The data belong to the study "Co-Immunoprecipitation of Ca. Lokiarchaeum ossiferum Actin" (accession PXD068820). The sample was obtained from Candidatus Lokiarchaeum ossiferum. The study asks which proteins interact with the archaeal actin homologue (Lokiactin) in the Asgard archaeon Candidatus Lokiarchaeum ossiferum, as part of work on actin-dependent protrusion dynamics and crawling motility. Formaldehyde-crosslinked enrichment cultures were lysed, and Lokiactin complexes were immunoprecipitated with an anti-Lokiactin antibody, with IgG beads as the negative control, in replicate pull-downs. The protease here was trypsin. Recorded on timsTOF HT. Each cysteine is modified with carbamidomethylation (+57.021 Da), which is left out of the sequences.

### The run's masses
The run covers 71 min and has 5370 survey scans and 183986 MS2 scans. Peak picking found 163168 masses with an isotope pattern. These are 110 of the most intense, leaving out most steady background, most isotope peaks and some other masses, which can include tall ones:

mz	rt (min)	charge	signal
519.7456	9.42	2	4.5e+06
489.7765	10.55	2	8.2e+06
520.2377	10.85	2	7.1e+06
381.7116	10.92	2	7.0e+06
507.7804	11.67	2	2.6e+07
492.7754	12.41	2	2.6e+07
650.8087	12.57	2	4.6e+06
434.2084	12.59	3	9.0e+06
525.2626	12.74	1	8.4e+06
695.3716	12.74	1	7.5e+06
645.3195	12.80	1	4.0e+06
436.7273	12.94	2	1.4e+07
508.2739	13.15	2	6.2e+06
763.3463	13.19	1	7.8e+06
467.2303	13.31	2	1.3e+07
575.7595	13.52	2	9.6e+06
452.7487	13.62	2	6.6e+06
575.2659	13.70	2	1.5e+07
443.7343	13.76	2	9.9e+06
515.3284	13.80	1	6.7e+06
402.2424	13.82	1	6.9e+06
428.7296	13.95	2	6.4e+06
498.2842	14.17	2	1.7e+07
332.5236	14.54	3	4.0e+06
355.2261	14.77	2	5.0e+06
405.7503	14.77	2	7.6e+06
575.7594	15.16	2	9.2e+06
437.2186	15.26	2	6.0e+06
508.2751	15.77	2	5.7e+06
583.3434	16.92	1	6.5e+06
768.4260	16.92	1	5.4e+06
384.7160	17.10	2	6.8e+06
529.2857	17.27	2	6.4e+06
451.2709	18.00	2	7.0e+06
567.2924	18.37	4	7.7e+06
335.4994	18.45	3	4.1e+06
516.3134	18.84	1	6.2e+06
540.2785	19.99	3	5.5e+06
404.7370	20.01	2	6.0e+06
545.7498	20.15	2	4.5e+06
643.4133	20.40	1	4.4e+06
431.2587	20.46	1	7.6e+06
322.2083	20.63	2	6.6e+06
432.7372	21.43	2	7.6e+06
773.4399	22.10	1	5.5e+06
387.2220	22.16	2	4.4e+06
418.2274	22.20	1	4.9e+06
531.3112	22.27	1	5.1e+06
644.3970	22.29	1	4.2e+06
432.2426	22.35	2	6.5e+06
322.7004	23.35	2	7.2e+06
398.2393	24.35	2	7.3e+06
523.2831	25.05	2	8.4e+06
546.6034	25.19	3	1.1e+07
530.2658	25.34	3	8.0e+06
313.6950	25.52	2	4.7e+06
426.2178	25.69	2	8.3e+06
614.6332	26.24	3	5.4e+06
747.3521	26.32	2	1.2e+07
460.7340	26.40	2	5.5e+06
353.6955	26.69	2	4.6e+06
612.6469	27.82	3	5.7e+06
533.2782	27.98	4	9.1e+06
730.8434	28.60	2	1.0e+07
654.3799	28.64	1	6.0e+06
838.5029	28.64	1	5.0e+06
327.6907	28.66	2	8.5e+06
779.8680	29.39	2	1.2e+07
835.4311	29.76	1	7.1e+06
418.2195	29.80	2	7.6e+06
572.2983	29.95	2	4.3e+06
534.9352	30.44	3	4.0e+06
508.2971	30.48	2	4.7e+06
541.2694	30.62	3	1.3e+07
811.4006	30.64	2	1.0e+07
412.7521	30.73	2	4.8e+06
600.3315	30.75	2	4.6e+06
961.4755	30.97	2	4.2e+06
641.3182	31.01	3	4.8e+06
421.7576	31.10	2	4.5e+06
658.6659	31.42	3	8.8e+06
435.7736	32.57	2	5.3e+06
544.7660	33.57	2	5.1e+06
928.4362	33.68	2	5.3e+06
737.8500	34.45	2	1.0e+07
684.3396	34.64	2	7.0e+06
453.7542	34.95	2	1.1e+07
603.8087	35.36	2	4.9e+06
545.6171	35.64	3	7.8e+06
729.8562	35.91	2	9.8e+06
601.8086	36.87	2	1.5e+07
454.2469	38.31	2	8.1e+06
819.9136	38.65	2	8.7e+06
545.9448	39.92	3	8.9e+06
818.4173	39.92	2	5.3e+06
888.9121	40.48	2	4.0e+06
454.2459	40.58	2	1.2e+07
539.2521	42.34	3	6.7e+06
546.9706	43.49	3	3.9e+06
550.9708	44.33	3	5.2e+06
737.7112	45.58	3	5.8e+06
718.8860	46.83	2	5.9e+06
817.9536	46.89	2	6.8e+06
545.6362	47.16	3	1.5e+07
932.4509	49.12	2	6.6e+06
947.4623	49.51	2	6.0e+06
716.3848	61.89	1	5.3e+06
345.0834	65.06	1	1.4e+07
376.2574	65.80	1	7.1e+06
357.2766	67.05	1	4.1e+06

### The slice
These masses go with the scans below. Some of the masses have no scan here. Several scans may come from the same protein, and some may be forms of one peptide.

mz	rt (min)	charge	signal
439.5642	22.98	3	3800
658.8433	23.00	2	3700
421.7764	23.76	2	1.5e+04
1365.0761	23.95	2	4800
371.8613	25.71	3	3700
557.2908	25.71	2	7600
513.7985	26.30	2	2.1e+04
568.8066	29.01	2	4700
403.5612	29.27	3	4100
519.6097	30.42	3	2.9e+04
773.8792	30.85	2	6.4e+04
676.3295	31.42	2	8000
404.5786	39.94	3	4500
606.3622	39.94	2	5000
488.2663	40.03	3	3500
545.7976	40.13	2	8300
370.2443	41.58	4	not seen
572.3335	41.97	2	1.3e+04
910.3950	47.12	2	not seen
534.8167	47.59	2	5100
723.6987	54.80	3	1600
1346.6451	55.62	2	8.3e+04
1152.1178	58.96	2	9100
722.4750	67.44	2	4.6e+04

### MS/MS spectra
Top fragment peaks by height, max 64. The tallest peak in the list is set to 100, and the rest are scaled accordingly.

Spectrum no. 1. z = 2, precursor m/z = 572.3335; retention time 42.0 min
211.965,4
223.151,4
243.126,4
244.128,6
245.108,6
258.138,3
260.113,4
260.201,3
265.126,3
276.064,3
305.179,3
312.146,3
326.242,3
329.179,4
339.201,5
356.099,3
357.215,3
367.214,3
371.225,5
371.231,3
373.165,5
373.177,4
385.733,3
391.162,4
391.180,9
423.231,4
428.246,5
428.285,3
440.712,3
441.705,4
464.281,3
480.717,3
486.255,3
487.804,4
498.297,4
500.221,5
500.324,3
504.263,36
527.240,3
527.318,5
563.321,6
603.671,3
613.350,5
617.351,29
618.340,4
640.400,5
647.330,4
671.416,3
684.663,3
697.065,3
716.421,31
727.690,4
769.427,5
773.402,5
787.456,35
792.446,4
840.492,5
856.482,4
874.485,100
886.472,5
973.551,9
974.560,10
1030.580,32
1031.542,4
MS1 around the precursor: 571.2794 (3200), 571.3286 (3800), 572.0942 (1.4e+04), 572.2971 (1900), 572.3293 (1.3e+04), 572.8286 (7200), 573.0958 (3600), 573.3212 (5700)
Proposed peptide: LGVSAVIIEDK
Probability correct: 99%
Source protein: phosphoenolpyruvate mutase (NEF87_004219, A0ABY6HWM8)
Peaks accounted for: y_3 = 391.180, y_4 = 504.263, y_5 = 617.351, y_6 = 716.421, y_7 = 787.456, y_8 = 874.485, y_9 = 973.551, y_10 = 1030.580, b_4 = 357.215, b_5 = 428.246, b_6 = 527.318, b_7 = 640.400, y_2-18 = 244.128, y_3-18 = 373.177, y_4-18 = 486.255, y_8-18 = 856.482, b_4-18 = 339.201, precursor-18^2 = 563.321, int VII = 326.242, int SAVI = 371.231, y_9 13C = 974.560

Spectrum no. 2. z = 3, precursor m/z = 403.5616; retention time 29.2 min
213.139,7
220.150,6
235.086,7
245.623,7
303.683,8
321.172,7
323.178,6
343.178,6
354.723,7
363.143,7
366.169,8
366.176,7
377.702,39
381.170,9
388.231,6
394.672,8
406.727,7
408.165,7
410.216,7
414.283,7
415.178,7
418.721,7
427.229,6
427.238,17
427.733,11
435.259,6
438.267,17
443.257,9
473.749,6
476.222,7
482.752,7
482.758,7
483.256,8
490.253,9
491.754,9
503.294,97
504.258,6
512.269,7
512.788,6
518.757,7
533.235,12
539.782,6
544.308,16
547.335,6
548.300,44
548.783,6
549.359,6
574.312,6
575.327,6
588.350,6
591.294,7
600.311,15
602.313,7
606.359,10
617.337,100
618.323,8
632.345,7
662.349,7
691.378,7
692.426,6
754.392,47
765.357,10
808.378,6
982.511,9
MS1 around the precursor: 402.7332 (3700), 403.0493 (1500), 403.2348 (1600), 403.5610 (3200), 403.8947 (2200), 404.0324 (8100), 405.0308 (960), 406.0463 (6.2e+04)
Proposed peptide: ILEVHNGLTGR
Probability correct: 99%
Source protein: phosphoenolpyruvate mutase (NEF87_004219, A0ABY6HWM8)
Peaks accounted for: y_5 = 503.294, y_6 = 617.337, y_7 = 754.392, y_7^2 = 377.702, y_8^2 = 427.238, y_9 = 982.511, y_9^2 = 491.754, y_10^2 = 548.300, y_6-17 = 600.311, y_8-17^2 = 418.721, y_9-18^2 = 482.752, y_10-17^2 = 539.782, int EVH = 366.176

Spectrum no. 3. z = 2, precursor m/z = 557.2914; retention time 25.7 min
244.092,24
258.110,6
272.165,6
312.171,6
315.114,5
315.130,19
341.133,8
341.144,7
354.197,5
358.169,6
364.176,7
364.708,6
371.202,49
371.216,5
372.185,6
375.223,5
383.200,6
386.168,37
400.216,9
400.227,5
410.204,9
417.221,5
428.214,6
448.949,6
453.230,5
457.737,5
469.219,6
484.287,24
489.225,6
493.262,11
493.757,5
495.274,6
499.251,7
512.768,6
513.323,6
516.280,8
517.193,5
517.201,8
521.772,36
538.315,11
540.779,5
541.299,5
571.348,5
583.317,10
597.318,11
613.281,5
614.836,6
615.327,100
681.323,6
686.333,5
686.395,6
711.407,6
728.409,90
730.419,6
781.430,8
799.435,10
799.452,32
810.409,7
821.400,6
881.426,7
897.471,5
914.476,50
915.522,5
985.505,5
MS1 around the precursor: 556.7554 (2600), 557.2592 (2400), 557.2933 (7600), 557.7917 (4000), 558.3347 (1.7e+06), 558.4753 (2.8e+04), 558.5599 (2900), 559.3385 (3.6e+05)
Proposed peptide: AGADAIMIHSK
Probability correct: 99%
Source protein: phosphoenolpyruvate mutase (NEF87_004219, A0ABY6HWM8)
Peaks accounted for: y_3 = 371.202, y_4 = 484.287, y_5 = 615.327, y_6 = 728.409, y_6^2 = 364.708, y_7 = 799.452, y_7^2 = 400.227, y_8 = 914.476, y_8^2 = 457.737, y_9 = 985.505, y_9^2 = 493.262, y_10^2 = 521.772, b_4 = 315.130, b_5 = 386.168, b_6 = 499.251, y_5-18 = 597.318, y_7-18 = 781.430, y_10-18^2 = 512.768, a_5 = 358.169, int GAD = 244.092, int ADA = 258.110, int MIHS = 469.219, int IMIH = 495.274

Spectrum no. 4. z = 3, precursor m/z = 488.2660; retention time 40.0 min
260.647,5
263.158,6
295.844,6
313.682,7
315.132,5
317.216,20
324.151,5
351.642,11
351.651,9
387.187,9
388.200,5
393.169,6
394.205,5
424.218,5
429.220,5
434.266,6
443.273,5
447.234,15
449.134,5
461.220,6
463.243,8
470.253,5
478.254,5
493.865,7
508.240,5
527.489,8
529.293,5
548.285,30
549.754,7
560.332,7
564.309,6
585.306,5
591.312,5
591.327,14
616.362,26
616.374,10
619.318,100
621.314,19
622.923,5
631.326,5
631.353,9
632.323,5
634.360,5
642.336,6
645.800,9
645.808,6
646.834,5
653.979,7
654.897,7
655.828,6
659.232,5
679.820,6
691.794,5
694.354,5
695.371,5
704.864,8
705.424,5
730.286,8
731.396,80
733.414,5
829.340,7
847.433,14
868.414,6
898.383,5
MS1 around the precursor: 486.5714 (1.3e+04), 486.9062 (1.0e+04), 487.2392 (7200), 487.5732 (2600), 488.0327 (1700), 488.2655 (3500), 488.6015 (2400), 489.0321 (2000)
Proposed peptide: IRDYAIDEGILGK
Probability correct: 90%
Source protein: Uncharacterized protein (NEF87_003342, A0ABY6HU50)
Peaks accounted for: y_3 = 317.216, y_6 = 616.362, y_7 = 731.396, b_4 = 548.285, b_5 = 619.318, b_7 = 847.433, b_7^2 = 424.218, b_9-18^2 = 508.240, a_5 = 591.327

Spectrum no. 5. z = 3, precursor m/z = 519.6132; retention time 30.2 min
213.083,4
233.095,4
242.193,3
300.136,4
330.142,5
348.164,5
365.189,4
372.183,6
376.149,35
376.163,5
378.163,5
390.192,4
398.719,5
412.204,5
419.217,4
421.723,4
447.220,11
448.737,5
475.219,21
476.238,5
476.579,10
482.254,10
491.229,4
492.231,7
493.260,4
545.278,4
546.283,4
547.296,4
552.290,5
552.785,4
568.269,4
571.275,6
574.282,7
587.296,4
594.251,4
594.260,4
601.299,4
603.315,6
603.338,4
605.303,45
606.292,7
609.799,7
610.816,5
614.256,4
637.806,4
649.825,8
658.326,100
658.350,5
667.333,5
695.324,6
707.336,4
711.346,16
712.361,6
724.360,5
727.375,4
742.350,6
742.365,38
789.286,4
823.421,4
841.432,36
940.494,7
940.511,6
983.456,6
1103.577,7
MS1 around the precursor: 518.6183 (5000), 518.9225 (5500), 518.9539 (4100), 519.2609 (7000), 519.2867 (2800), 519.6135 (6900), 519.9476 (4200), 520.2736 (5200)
Proposed peptide: IKPDYVVHGTNWK
Probability correct: 99%
Source protein: phosphoenolpyruvate mutase (NEF87_004219, A0ABY6HWM8)
Peaks accounted for: y_5 = 605.303, y_6 = 742.365, y_7 = 841.432, y_8 = 940.494, y_9 = 1103.577, y_9^2 = 552.290, y_10^2 = 609.799, y_11^2 = 658.326, y_5-18 = 587.296, y_6-18 = 724.360, y_7-18 = 823.421, b_10-17^2 = 547.296, int PDY = 376.149, int PDYV = 475.219, int PDYVVH = 711.346

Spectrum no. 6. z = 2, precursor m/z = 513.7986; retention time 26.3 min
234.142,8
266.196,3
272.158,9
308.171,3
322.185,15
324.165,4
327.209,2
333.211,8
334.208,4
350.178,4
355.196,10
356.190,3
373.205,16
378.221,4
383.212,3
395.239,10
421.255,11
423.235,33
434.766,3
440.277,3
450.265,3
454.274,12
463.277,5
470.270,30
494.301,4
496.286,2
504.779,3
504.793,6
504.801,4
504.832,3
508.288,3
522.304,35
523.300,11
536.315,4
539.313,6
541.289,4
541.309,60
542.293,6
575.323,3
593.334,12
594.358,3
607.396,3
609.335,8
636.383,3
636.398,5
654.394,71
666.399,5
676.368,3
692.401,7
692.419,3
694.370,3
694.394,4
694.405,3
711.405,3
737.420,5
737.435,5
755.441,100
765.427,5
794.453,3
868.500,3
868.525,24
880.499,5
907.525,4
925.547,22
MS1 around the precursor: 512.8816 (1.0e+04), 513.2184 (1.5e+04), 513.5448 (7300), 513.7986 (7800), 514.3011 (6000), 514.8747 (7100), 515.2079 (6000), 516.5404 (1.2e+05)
Proposed peptide: TGLTIAHVSK
Probability correct: 99%
Source protein: Roadblock/LAMTOR2 domain-containing protein (NEF87_004545, A0ABY6HXW6)
Peaks accounted for: y_2 = 234.142, y_3 = 333.211, y_4 = 470.270, y_5 = 541.309, y_6 = 654.394, y_7 = 755.441, y_7^2 = 378.221, y_8 = 868.525, y_8^2 = 434.766, y_9 = 925.547, y_9^2 = 463.277, b_3 = 272.158, b_4 = 373.205, b_7 = 694.394, b_9 = 880.499, y_5-18 = 523.300, y_6-18 = 636.383, y_7-18 = 737.435, y_9-18 = 907.525, y_9-18^2 = 454.274, b_4-18 = 355.196, b_6-18 = 539.313, b_7-18 = 676.368, precursor-18^2 = 504.793, int AHV = 308.171, int IAH = 322.185, int HVS = 324.165, int IAHV = 421.255, int TIAH = 423.235

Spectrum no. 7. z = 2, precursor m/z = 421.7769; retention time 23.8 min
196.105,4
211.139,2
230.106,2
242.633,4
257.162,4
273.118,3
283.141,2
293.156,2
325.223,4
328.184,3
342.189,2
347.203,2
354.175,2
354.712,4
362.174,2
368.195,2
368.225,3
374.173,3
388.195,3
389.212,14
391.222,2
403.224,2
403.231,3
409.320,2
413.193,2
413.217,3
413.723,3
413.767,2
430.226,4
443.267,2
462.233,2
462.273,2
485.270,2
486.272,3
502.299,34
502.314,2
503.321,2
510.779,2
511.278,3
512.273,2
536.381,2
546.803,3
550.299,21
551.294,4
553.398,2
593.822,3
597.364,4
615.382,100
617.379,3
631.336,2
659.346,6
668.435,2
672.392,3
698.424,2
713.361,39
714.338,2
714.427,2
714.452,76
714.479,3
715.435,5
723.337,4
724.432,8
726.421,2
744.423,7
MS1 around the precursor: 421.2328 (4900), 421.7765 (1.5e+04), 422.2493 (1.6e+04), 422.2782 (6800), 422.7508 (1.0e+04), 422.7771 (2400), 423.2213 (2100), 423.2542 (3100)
Proposed peptide: KVILVDR
Probability correct: 99%
Source protein: Roadblock/LAMTOR2 domain-containing protein (NEF87_004545, A0ABY6HXW6)
Peaks accounted for: y_3 = 389.212, y_4 = 502.299, y_5 = 615.382, y_6 = 714.452, b_6 = 668.435, y_2-17 = 273.118, y_4-17 = 485.270, b_5-17 = 536.381, int LVD = 328.184

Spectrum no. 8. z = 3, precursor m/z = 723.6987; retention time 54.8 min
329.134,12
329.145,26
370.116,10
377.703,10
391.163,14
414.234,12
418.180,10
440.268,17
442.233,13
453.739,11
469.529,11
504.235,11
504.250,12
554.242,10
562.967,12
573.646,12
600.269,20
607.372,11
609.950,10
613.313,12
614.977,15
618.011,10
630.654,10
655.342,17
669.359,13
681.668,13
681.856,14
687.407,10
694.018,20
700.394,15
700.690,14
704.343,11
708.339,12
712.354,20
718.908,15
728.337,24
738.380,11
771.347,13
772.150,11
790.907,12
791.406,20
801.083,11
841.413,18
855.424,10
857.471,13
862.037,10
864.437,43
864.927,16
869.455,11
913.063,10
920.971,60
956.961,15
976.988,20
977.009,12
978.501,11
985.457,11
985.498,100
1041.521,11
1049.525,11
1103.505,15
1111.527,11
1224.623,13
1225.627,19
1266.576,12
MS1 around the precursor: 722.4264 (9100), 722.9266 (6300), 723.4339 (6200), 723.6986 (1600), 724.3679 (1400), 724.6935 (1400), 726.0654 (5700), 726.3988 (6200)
Proposed peptide: AQEIFDQLIQDNVLEHEK
Probability correct: 99%
Source protein: Tetratricopeptide repeat protein (NEF87_003098, A0ABY6HTG8)
Peaks accounted for: y_5 = 655.342, y_6^2 = 377.703, y_9 = 1111.527, y_10 = 1224.623, y_11^2 = 669.359, y_13^2 = 790.907, y_14^2 = 864.437, y_15^2 = 920.971, y_16^2 = 985.498, y_17^2 = 1049.525, b_3 = 329.145, b_4 = 442.233, y_14-18^2 = 855.424, y_16-17^2 = 976.988, b_9-17 = 1041.521, a_4 = 414.234, int FDQ = 391.163, y_13^2 13C = 791.406, y_10 13C = 1225.627

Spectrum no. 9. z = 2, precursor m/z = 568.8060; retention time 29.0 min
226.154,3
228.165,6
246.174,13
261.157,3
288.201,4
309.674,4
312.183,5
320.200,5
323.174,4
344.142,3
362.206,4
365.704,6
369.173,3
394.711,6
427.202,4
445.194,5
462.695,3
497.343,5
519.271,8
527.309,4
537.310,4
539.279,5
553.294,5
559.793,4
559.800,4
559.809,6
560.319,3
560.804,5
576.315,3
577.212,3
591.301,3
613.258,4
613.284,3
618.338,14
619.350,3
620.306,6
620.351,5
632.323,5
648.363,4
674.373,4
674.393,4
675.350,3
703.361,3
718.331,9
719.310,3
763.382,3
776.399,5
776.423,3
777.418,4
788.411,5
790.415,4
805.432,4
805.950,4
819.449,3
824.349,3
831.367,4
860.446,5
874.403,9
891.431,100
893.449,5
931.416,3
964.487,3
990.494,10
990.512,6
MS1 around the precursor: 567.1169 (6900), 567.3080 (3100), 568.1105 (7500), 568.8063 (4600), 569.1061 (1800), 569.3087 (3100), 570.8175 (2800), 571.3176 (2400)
Proposed peptide: RNSLFGTDVK
Probability correct: 99%
Source protein: phosphoenolpyruvate mutase (NEF87_004219, A0ABY6HWM8)
Peaks accounted for: y_5 = 519.271, b_5 = 618.338, b_5^2 = 309.674, b_6 = 675.350, b_7 = 776.399, b_8 = 891.431, b_9 = 990.494, b_8-17 = 874.403, precursor-18^2 = 559.800

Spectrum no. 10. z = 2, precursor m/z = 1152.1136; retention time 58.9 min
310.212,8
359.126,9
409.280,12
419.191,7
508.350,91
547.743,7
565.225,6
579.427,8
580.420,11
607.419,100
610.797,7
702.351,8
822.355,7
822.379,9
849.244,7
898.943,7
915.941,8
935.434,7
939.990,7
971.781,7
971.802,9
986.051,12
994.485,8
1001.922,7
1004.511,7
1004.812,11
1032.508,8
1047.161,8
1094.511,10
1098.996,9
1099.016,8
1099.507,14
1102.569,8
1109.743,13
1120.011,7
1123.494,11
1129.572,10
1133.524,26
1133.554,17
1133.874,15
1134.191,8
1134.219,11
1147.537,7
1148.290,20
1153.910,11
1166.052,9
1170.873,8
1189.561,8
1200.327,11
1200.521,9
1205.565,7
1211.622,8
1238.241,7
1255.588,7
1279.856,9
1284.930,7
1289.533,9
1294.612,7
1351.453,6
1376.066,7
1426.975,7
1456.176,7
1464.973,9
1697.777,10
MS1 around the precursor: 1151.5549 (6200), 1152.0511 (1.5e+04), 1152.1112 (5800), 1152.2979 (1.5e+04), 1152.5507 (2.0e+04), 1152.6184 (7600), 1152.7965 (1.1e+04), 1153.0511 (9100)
Proposed peptide: VPIVVVPSTYCQITEDELIK
Probability correct: 45%
Source protein: phosphoenolpyruvate mutase (NEF87_004219, A0ABY6HWM8), if the peptide is right
Peaks accounted for: y_19^2 = 1102.569, b_3 = 310.212, b_4 = 409.280, b_5 = 508.350, b_6 = 607.419, a_6 = 579.427

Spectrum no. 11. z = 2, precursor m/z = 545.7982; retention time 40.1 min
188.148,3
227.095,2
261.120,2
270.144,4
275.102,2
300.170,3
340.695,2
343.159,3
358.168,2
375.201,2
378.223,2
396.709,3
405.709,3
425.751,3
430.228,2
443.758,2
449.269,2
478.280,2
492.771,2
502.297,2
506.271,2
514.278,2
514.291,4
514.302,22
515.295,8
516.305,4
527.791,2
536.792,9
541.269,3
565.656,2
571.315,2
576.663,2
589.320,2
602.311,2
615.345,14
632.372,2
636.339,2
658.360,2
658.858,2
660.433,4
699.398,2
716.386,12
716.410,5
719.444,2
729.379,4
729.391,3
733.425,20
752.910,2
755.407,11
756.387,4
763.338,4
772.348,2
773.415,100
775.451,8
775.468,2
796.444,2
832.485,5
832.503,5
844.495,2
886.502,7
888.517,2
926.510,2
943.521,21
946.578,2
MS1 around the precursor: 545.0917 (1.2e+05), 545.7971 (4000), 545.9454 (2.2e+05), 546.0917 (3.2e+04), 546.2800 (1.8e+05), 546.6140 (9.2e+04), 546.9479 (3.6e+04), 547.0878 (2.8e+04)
Proposed peptide: FGIGTTPELR
Probability correct: 99%
Source protein: phosphoenolpyruvate mutase (NEF87_004219, A0ABY6HWM8)
Peaks accounted for: y_4 = 514.302, y_5 = 615.345, y_6 = 716.386, y_7 = 773.415, y_8 = 886.502, y_8^2 = 443.758, y_9 = 943.521, b_4 = 375.201, y_7-18 = 755.407, y_7-17 = 756.387, y_9-17 = 926.510, b_3-18 = 300.170, precursor-18^2 = 536.792

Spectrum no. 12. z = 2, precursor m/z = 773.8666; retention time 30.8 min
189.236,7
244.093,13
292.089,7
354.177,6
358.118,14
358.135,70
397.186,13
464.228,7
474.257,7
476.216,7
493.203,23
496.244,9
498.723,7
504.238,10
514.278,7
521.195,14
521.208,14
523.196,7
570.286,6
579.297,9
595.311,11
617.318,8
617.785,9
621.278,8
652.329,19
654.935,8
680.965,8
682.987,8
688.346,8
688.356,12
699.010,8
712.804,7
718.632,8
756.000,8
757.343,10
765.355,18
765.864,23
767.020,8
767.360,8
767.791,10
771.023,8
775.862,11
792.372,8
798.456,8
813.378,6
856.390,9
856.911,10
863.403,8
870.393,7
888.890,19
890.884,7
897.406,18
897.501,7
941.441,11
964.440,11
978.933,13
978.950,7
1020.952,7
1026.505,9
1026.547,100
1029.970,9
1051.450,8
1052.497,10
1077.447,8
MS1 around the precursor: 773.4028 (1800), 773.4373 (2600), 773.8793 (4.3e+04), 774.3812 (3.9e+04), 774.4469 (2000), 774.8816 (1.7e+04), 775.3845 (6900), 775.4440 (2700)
Proposed peptide: NPNAVSTATEWNSR
Probability correct: 90%
Source protein: Urocanate hydratase (NEF87_001129, A0ABY6HMV9)
Peaks accounted for: y_6 = 792.372, y_7 = 863.403, y_8 = 964.440, b_4 = 397.186, b_5 = 496.244, precursor-17^2 = 765.355

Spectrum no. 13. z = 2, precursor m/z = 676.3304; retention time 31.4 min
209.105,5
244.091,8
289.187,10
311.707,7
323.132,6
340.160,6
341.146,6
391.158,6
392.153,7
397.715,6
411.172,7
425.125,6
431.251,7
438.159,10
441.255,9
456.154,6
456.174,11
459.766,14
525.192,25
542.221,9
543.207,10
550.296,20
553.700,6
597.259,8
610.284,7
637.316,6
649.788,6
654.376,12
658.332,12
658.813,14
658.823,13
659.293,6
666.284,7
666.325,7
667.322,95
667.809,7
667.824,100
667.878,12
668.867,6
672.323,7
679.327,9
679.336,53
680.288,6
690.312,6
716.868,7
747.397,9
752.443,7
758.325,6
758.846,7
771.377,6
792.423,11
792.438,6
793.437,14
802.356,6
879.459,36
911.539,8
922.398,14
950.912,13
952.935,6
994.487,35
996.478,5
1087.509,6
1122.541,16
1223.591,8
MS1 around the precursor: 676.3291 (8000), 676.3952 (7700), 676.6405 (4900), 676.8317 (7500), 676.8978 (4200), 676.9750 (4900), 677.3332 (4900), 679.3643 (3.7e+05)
Proposed peptide: QTQDSIENFAAK
Probability correct: 99%
Source protein: phosphoenolpyruvate mutase (NEF87_004219, A0ABY6HWM8)
Peaks accounted for: y_3 = 289.187, y_5 = 550.296, y_6 = 679.336, y_7 = 792.423, y_8 = 879.459, y_9 = 994.487, y_10 = 1122.541, y_11 = 1223.591, b_7 = 802.356, b_3-18 = 340.160, b_3-17 = 341.146, b_4-17 = 456.174, b_5-18 = 542.221, b_5-17 = 543.207, precursor-18^2 = 667.322, precursor-17^2 = 667.809, int QD = 244.091, int ENF = 391.158, precursor-18^2 13C = 667.824

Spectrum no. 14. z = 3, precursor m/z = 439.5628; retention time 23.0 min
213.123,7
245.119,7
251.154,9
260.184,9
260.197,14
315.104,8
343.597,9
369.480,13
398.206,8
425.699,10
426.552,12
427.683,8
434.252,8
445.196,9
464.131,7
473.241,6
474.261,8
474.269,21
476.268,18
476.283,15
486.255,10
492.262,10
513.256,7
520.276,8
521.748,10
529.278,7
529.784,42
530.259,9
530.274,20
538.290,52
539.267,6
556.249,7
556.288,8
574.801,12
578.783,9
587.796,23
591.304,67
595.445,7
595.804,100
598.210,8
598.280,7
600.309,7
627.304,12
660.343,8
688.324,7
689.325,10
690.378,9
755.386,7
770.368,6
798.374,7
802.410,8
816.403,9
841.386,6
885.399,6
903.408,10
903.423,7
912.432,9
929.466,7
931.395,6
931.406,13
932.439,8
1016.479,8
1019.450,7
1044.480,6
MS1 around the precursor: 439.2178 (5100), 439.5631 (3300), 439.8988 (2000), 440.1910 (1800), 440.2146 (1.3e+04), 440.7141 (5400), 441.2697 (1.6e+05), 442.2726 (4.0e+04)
Proposed peptide: GKPDTGAVDITSR
Probability correct: 90%
Source protein: phosphoenolpyruvate mutase (NEF87_004219, A0ABY6HWM8)
Peaks accounted for: y_4 = 476.283, y_5 = 591.304, y_6 = 690.378, b_4 = 398.206, b_7 = 627.304

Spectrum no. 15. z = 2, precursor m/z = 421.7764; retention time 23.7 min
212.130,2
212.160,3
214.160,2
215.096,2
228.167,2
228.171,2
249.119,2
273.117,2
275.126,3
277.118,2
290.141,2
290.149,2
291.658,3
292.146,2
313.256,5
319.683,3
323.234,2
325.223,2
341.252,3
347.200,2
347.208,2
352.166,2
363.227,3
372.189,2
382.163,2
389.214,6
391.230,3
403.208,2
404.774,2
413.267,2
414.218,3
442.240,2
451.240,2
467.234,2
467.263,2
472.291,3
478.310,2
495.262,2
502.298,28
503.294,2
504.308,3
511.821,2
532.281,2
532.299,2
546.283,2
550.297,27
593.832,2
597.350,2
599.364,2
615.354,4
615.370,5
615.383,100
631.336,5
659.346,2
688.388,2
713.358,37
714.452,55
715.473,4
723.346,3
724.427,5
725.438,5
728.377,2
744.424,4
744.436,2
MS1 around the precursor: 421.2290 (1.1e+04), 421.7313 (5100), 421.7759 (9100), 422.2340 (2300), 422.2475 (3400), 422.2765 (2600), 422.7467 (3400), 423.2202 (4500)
The same precursor as scan 7 and at about the same time. The peaks in common include that scan's y_3, y_4, y_5 and y_6.
Proposed peptide: KVILVDR
Probability correct: 95%
Source protein: Roadblock/LAMTOR2 domain-containing protein (NEF87_004545, A0ABY6HXW6)
Peaks accounted for: y_2 = 290.149, y_3 = 389.214, y_4 = 502.298, y_5 = 615.383, y_6 = 714.452, b_2 = 228.171, b_3 = 341.252, y_2-17 = 273.117, y_3-17 = 372.189, a_3 = 313.256, precursor-17^2 = 413.267

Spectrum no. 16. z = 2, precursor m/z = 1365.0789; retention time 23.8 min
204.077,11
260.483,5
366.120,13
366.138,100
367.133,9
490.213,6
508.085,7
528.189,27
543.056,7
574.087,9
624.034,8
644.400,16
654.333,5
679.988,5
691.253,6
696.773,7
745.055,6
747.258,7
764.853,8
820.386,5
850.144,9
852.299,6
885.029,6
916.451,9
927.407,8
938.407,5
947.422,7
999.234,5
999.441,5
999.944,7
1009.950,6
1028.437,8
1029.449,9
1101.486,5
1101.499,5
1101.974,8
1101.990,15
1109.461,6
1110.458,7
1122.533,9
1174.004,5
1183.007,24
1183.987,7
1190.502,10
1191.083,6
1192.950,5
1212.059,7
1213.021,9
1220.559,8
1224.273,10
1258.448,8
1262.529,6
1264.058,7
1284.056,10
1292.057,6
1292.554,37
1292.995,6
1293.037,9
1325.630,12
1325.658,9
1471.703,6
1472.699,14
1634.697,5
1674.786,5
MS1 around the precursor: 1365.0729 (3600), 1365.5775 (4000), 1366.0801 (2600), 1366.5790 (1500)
Proposed peptide: unknown

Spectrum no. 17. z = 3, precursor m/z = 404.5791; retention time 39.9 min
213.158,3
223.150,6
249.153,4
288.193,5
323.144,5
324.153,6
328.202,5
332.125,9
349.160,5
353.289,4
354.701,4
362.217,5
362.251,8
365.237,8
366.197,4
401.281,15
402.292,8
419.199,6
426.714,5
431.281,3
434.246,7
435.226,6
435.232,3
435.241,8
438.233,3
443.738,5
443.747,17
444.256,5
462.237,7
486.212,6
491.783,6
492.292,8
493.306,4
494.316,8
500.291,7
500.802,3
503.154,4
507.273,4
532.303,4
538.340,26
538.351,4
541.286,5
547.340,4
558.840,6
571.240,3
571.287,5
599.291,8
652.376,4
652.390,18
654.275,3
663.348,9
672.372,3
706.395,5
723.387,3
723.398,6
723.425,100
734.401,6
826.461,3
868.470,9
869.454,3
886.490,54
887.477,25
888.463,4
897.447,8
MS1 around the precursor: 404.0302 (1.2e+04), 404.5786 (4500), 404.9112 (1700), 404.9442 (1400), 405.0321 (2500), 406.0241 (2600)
Proposed peptide: IVIYANHLLR
Probability correct: 99%
Source protein: phosphoenolpyruvate mutase (NEF87_004219, A0ABY6HWM8)
Peaks accounted for: y_3 = 401.281, y_4 = 538.351, y_5 = 652.390, y_6 = 723.425, y_6^2 = 362.217, y_7 = 886.490, y_7^2 = 443.747, y_8^2 = 500.291, b_2 = 213.158, y_6-17 = 706.395, y_7-17 = 869.454, y_7-17^2 = 435.232, y_8-17^2 = 491.783, int ANH = 323.144, int IYAN = 462.237, int YANH = 486.212

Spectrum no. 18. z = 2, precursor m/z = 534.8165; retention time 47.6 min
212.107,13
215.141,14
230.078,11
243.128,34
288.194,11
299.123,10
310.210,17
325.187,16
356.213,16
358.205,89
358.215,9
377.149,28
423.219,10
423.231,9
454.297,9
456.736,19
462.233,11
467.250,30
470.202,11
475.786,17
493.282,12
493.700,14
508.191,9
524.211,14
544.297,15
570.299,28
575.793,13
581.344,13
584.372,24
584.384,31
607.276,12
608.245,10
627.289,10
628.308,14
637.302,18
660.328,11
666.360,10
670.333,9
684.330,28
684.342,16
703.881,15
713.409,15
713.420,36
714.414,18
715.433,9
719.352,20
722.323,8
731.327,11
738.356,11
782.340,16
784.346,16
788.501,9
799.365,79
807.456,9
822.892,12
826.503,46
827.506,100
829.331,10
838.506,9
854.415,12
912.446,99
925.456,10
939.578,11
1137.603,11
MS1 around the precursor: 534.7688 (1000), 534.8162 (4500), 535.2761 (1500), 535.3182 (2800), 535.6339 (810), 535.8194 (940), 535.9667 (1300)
Proposed peptide: EILELIPGGK
Probability correct: 99%
Source protein: phosphoenolpyruvate mutase (NEF87_004219, A0ABY6HWM8)
Peaks accounted for: y_4 = 358.205, y_6 = 584.372, y_7 = 713.420, y_8 = 826.503, y_9 = 939.578, b_2 = 243.128, b_3 = 356.213, b_4-18 = 467.250, a_2 = 215.141

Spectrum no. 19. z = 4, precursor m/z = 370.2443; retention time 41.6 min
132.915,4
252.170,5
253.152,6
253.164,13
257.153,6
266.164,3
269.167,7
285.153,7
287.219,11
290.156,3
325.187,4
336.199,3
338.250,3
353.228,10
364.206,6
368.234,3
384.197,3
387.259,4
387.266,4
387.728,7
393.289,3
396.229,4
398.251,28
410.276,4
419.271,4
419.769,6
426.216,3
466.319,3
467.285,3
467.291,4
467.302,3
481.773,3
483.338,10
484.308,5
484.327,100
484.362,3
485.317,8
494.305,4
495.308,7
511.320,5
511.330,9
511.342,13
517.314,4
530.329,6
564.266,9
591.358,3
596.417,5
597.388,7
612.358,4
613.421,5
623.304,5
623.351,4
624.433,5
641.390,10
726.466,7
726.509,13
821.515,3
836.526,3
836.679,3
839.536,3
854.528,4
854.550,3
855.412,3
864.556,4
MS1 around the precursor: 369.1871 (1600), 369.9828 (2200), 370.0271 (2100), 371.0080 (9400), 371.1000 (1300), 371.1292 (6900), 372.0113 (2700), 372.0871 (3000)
Proposed peptide: LRQLIELKPIVR
Probability correct: 90%
Source protein: phosphoenolpyruvate mutase (NEF87_004219, A0ABY6HWM8)
Peaks accounted for: y_3 = 387.266, y_4 = 484.327, y_7 = 854.550, b_3 = 398.251, b_4 = 511.330, y_4-17 = 467.302, y_7-18 = 836.526, y_7-17^2 = 419.271, b_2-17 = 253.164, b_4-17 = 494.305, b_6-18^2 = 368.234, a_4 = 483.338

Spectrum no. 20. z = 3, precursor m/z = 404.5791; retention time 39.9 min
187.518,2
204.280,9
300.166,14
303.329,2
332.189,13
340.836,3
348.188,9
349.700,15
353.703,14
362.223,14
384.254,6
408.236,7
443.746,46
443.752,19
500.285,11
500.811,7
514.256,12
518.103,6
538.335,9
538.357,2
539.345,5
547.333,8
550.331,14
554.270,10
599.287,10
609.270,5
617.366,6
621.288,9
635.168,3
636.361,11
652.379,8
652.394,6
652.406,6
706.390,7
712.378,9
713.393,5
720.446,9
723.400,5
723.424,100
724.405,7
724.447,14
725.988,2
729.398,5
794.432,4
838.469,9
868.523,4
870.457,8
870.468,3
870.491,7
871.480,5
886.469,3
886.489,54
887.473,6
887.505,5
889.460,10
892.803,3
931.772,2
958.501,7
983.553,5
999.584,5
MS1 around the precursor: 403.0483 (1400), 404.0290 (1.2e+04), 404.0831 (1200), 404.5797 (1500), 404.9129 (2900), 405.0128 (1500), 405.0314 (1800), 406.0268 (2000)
The same precursor as scan 17 and at about the same time. Shared peaks include that scan's y_5, y_6, y_6^2, y_7, y_7^2 and y_8^2.
Proposed peptide: IVIYANHLLR
Probability correct: 90%
Source protein: phosphoenolpyruvate mutase (NEF87_004219, A0ABY6HWM8)
Peaks accounted for: y_5 = 652.394, y_6 = 723.424, y_6^2 = 362.223, y_7 = 886.489, y_7^2 = 443.746, y_8 = 999.584, y_8^2 = 500.285, y_3-17 = 384.254, y_6-17 = 706.390, y_6-17^2 = 353.703, b_7-17 = 794.432

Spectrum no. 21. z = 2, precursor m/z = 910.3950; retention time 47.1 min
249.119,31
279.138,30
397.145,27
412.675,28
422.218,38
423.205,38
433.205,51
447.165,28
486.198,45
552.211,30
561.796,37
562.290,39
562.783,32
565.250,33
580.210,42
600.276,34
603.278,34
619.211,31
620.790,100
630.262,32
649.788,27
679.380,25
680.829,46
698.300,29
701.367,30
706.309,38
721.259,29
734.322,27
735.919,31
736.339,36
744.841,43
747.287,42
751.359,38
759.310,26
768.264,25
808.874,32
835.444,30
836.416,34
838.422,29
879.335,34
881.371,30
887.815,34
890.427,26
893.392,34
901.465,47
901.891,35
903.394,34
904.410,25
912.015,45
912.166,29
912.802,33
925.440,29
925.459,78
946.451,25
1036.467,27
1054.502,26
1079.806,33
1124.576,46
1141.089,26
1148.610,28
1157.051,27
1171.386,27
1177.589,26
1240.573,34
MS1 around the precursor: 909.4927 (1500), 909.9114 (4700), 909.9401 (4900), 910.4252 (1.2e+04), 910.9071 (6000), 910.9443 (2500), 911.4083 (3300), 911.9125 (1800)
Proposed peptide: EFDGMWESSLTDSTSK
Probability correct: 90%
Source protein: phosphoenolpyruvate mutase (NEF87_004219, A0ABY6HWM8)
Peaks accounted for: y_4 = 422.218, y_8 = 838.422, y_9 = 925.440, y_10 = 1054.502, y_11 = 1240.573, y_11^2 = 620.790, b_5 = 580.210, y_10-18 = 1036.467, y_13-17^2 = 706.309, a_2 = 249.119, a_5 = 552.211, precursor-17^2 = 901.891

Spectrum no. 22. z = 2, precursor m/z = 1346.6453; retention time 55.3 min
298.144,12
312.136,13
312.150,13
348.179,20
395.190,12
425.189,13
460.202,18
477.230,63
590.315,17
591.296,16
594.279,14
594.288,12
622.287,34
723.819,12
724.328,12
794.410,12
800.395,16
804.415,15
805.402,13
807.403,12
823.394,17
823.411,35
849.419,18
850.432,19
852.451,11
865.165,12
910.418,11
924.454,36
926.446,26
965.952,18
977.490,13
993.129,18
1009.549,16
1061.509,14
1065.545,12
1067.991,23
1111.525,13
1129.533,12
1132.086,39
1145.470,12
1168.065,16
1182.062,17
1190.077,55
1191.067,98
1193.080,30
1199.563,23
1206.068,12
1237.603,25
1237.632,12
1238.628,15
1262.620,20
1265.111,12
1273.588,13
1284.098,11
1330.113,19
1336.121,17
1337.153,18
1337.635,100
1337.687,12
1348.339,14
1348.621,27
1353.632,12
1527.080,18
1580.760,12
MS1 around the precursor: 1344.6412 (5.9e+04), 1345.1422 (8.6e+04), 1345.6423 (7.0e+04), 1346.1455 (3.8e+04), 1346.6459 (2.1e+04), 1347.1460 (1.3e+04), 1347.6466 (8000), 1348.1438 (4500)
Proposed peptide: no confident match

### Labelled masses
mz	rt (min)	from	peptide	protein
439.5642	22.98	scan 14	GKPDTGAVDITSR	phosphoenolpyruvate mutase (A0ABY6HWM8)
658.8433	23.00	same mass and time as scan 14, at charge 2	GKPDTGAVDITSR	phosphoenolpyruvate mutase (A0ABY6HWM8)
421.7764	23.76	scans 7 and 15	KVILVDR	Roadblock/LAMTOR2 domain-containing protein (A0ABY6HXW6)
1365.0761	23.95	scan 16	unlabelled	-
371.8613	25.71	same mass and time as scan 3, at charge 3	AGADAIMIHSK	phosphoenolpyruvate mutase (A0ABY6HWM8)
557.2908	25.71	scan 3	AGADAIMIHSK	phosphoenolpyruvate mutase (A0ABY6HWM8)
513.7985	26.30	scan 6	TGLTIAHVSK	Roadblock/LAMTOR2 domain-containing protein (A0ABY6HXW6)
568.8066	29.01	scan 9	RNSLFGTDVK	phosphoenolpyruvate mutase (A0ABY6HWM8)
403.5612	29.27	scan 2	ILEVHNGLTGR	phosphoenolpyruvate mutase (A0ABY6HWM8)
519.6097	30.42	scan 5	IKPDYVVHGTNWK	phosphoenolpyruvate mutase (A0ABY6HWM8)
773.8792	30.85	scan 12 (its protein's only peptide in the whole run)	NPNAVSTATEWNSR	Urocanate hydratase (A0ABY6HMV9) (rests on one peptide)
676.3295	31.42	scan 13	QTQDSIENFAAK	phosphoenolpyruvate mutase (A0ABY6HWM8)
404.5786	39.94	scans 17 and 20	IVIYANHLLR	phosphoenolpyruvate mutase (A0ABY6HWM8)
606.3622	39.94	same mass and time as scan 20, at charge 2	IVIYANHLLR	phosphoenolpyruvate mutase (A0ABY6HWM8)
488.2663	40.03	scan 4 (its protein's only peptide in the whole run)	IRDYAIDEGILGK	Uncharacterized protein (A0ABY6HU50) (rests on one peptide)
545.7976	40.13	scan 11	FGIGTTPELR	phosphoenolpyruvate mutase (A0ABY6HWM8)
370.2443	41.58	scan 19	LRQLIELKPIVR	phosphoenolpyruvate mutase (A0ABY6HWM8)
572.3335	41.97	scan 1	LGVSAVIIEDK	phosphoenolpyruvate mutase (A0ABY6HWM8)
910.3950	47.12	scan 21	EFDGMWESSLTDSTSK	phosphoenolpyruvate mutase (A0ABY6HWM8)
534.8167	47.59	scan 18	EILELIPGGK	phosphoenolpyruvate mutase (A0ABY6HWM8)
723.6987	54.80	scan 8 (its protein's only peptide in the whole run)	AQEIFDQLIQDNVLEHEK	Tetratricopeptide repeat protein (A0ABY6HTG8) (rests on one peptide)
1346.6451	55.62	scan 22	unlabelled	-
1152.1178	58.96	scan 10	VPIVVVPSTYCQITEDELIK (only a guess)	phosphoenolpyruvate mutase (A0ABY6HWM8), if the peptide is right
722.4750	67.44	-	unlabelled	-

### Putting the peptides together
- Scans 1, 2, 3, 5, 9, 11, 13, 14, 17, 18, 19, 20 and 21: 12 peptides of phosphoenolpyruvate mutase (NEF87_004219, A0ABY6HWM8). These scans cover residues 82-94, 135-144, 148-170, 185-213, 251-261, 266-287, 328-338, 383-392 and 424-433 of its 433 residues. Scan 10 may belong here too.
- Scans 6, 7 and 15: 2 peptides of Roadblock/LAMTOR2 domain-containing protein (NEF87_004545, A0ABY6HXW6). These scans cover residues 24-40 of its 150 residues.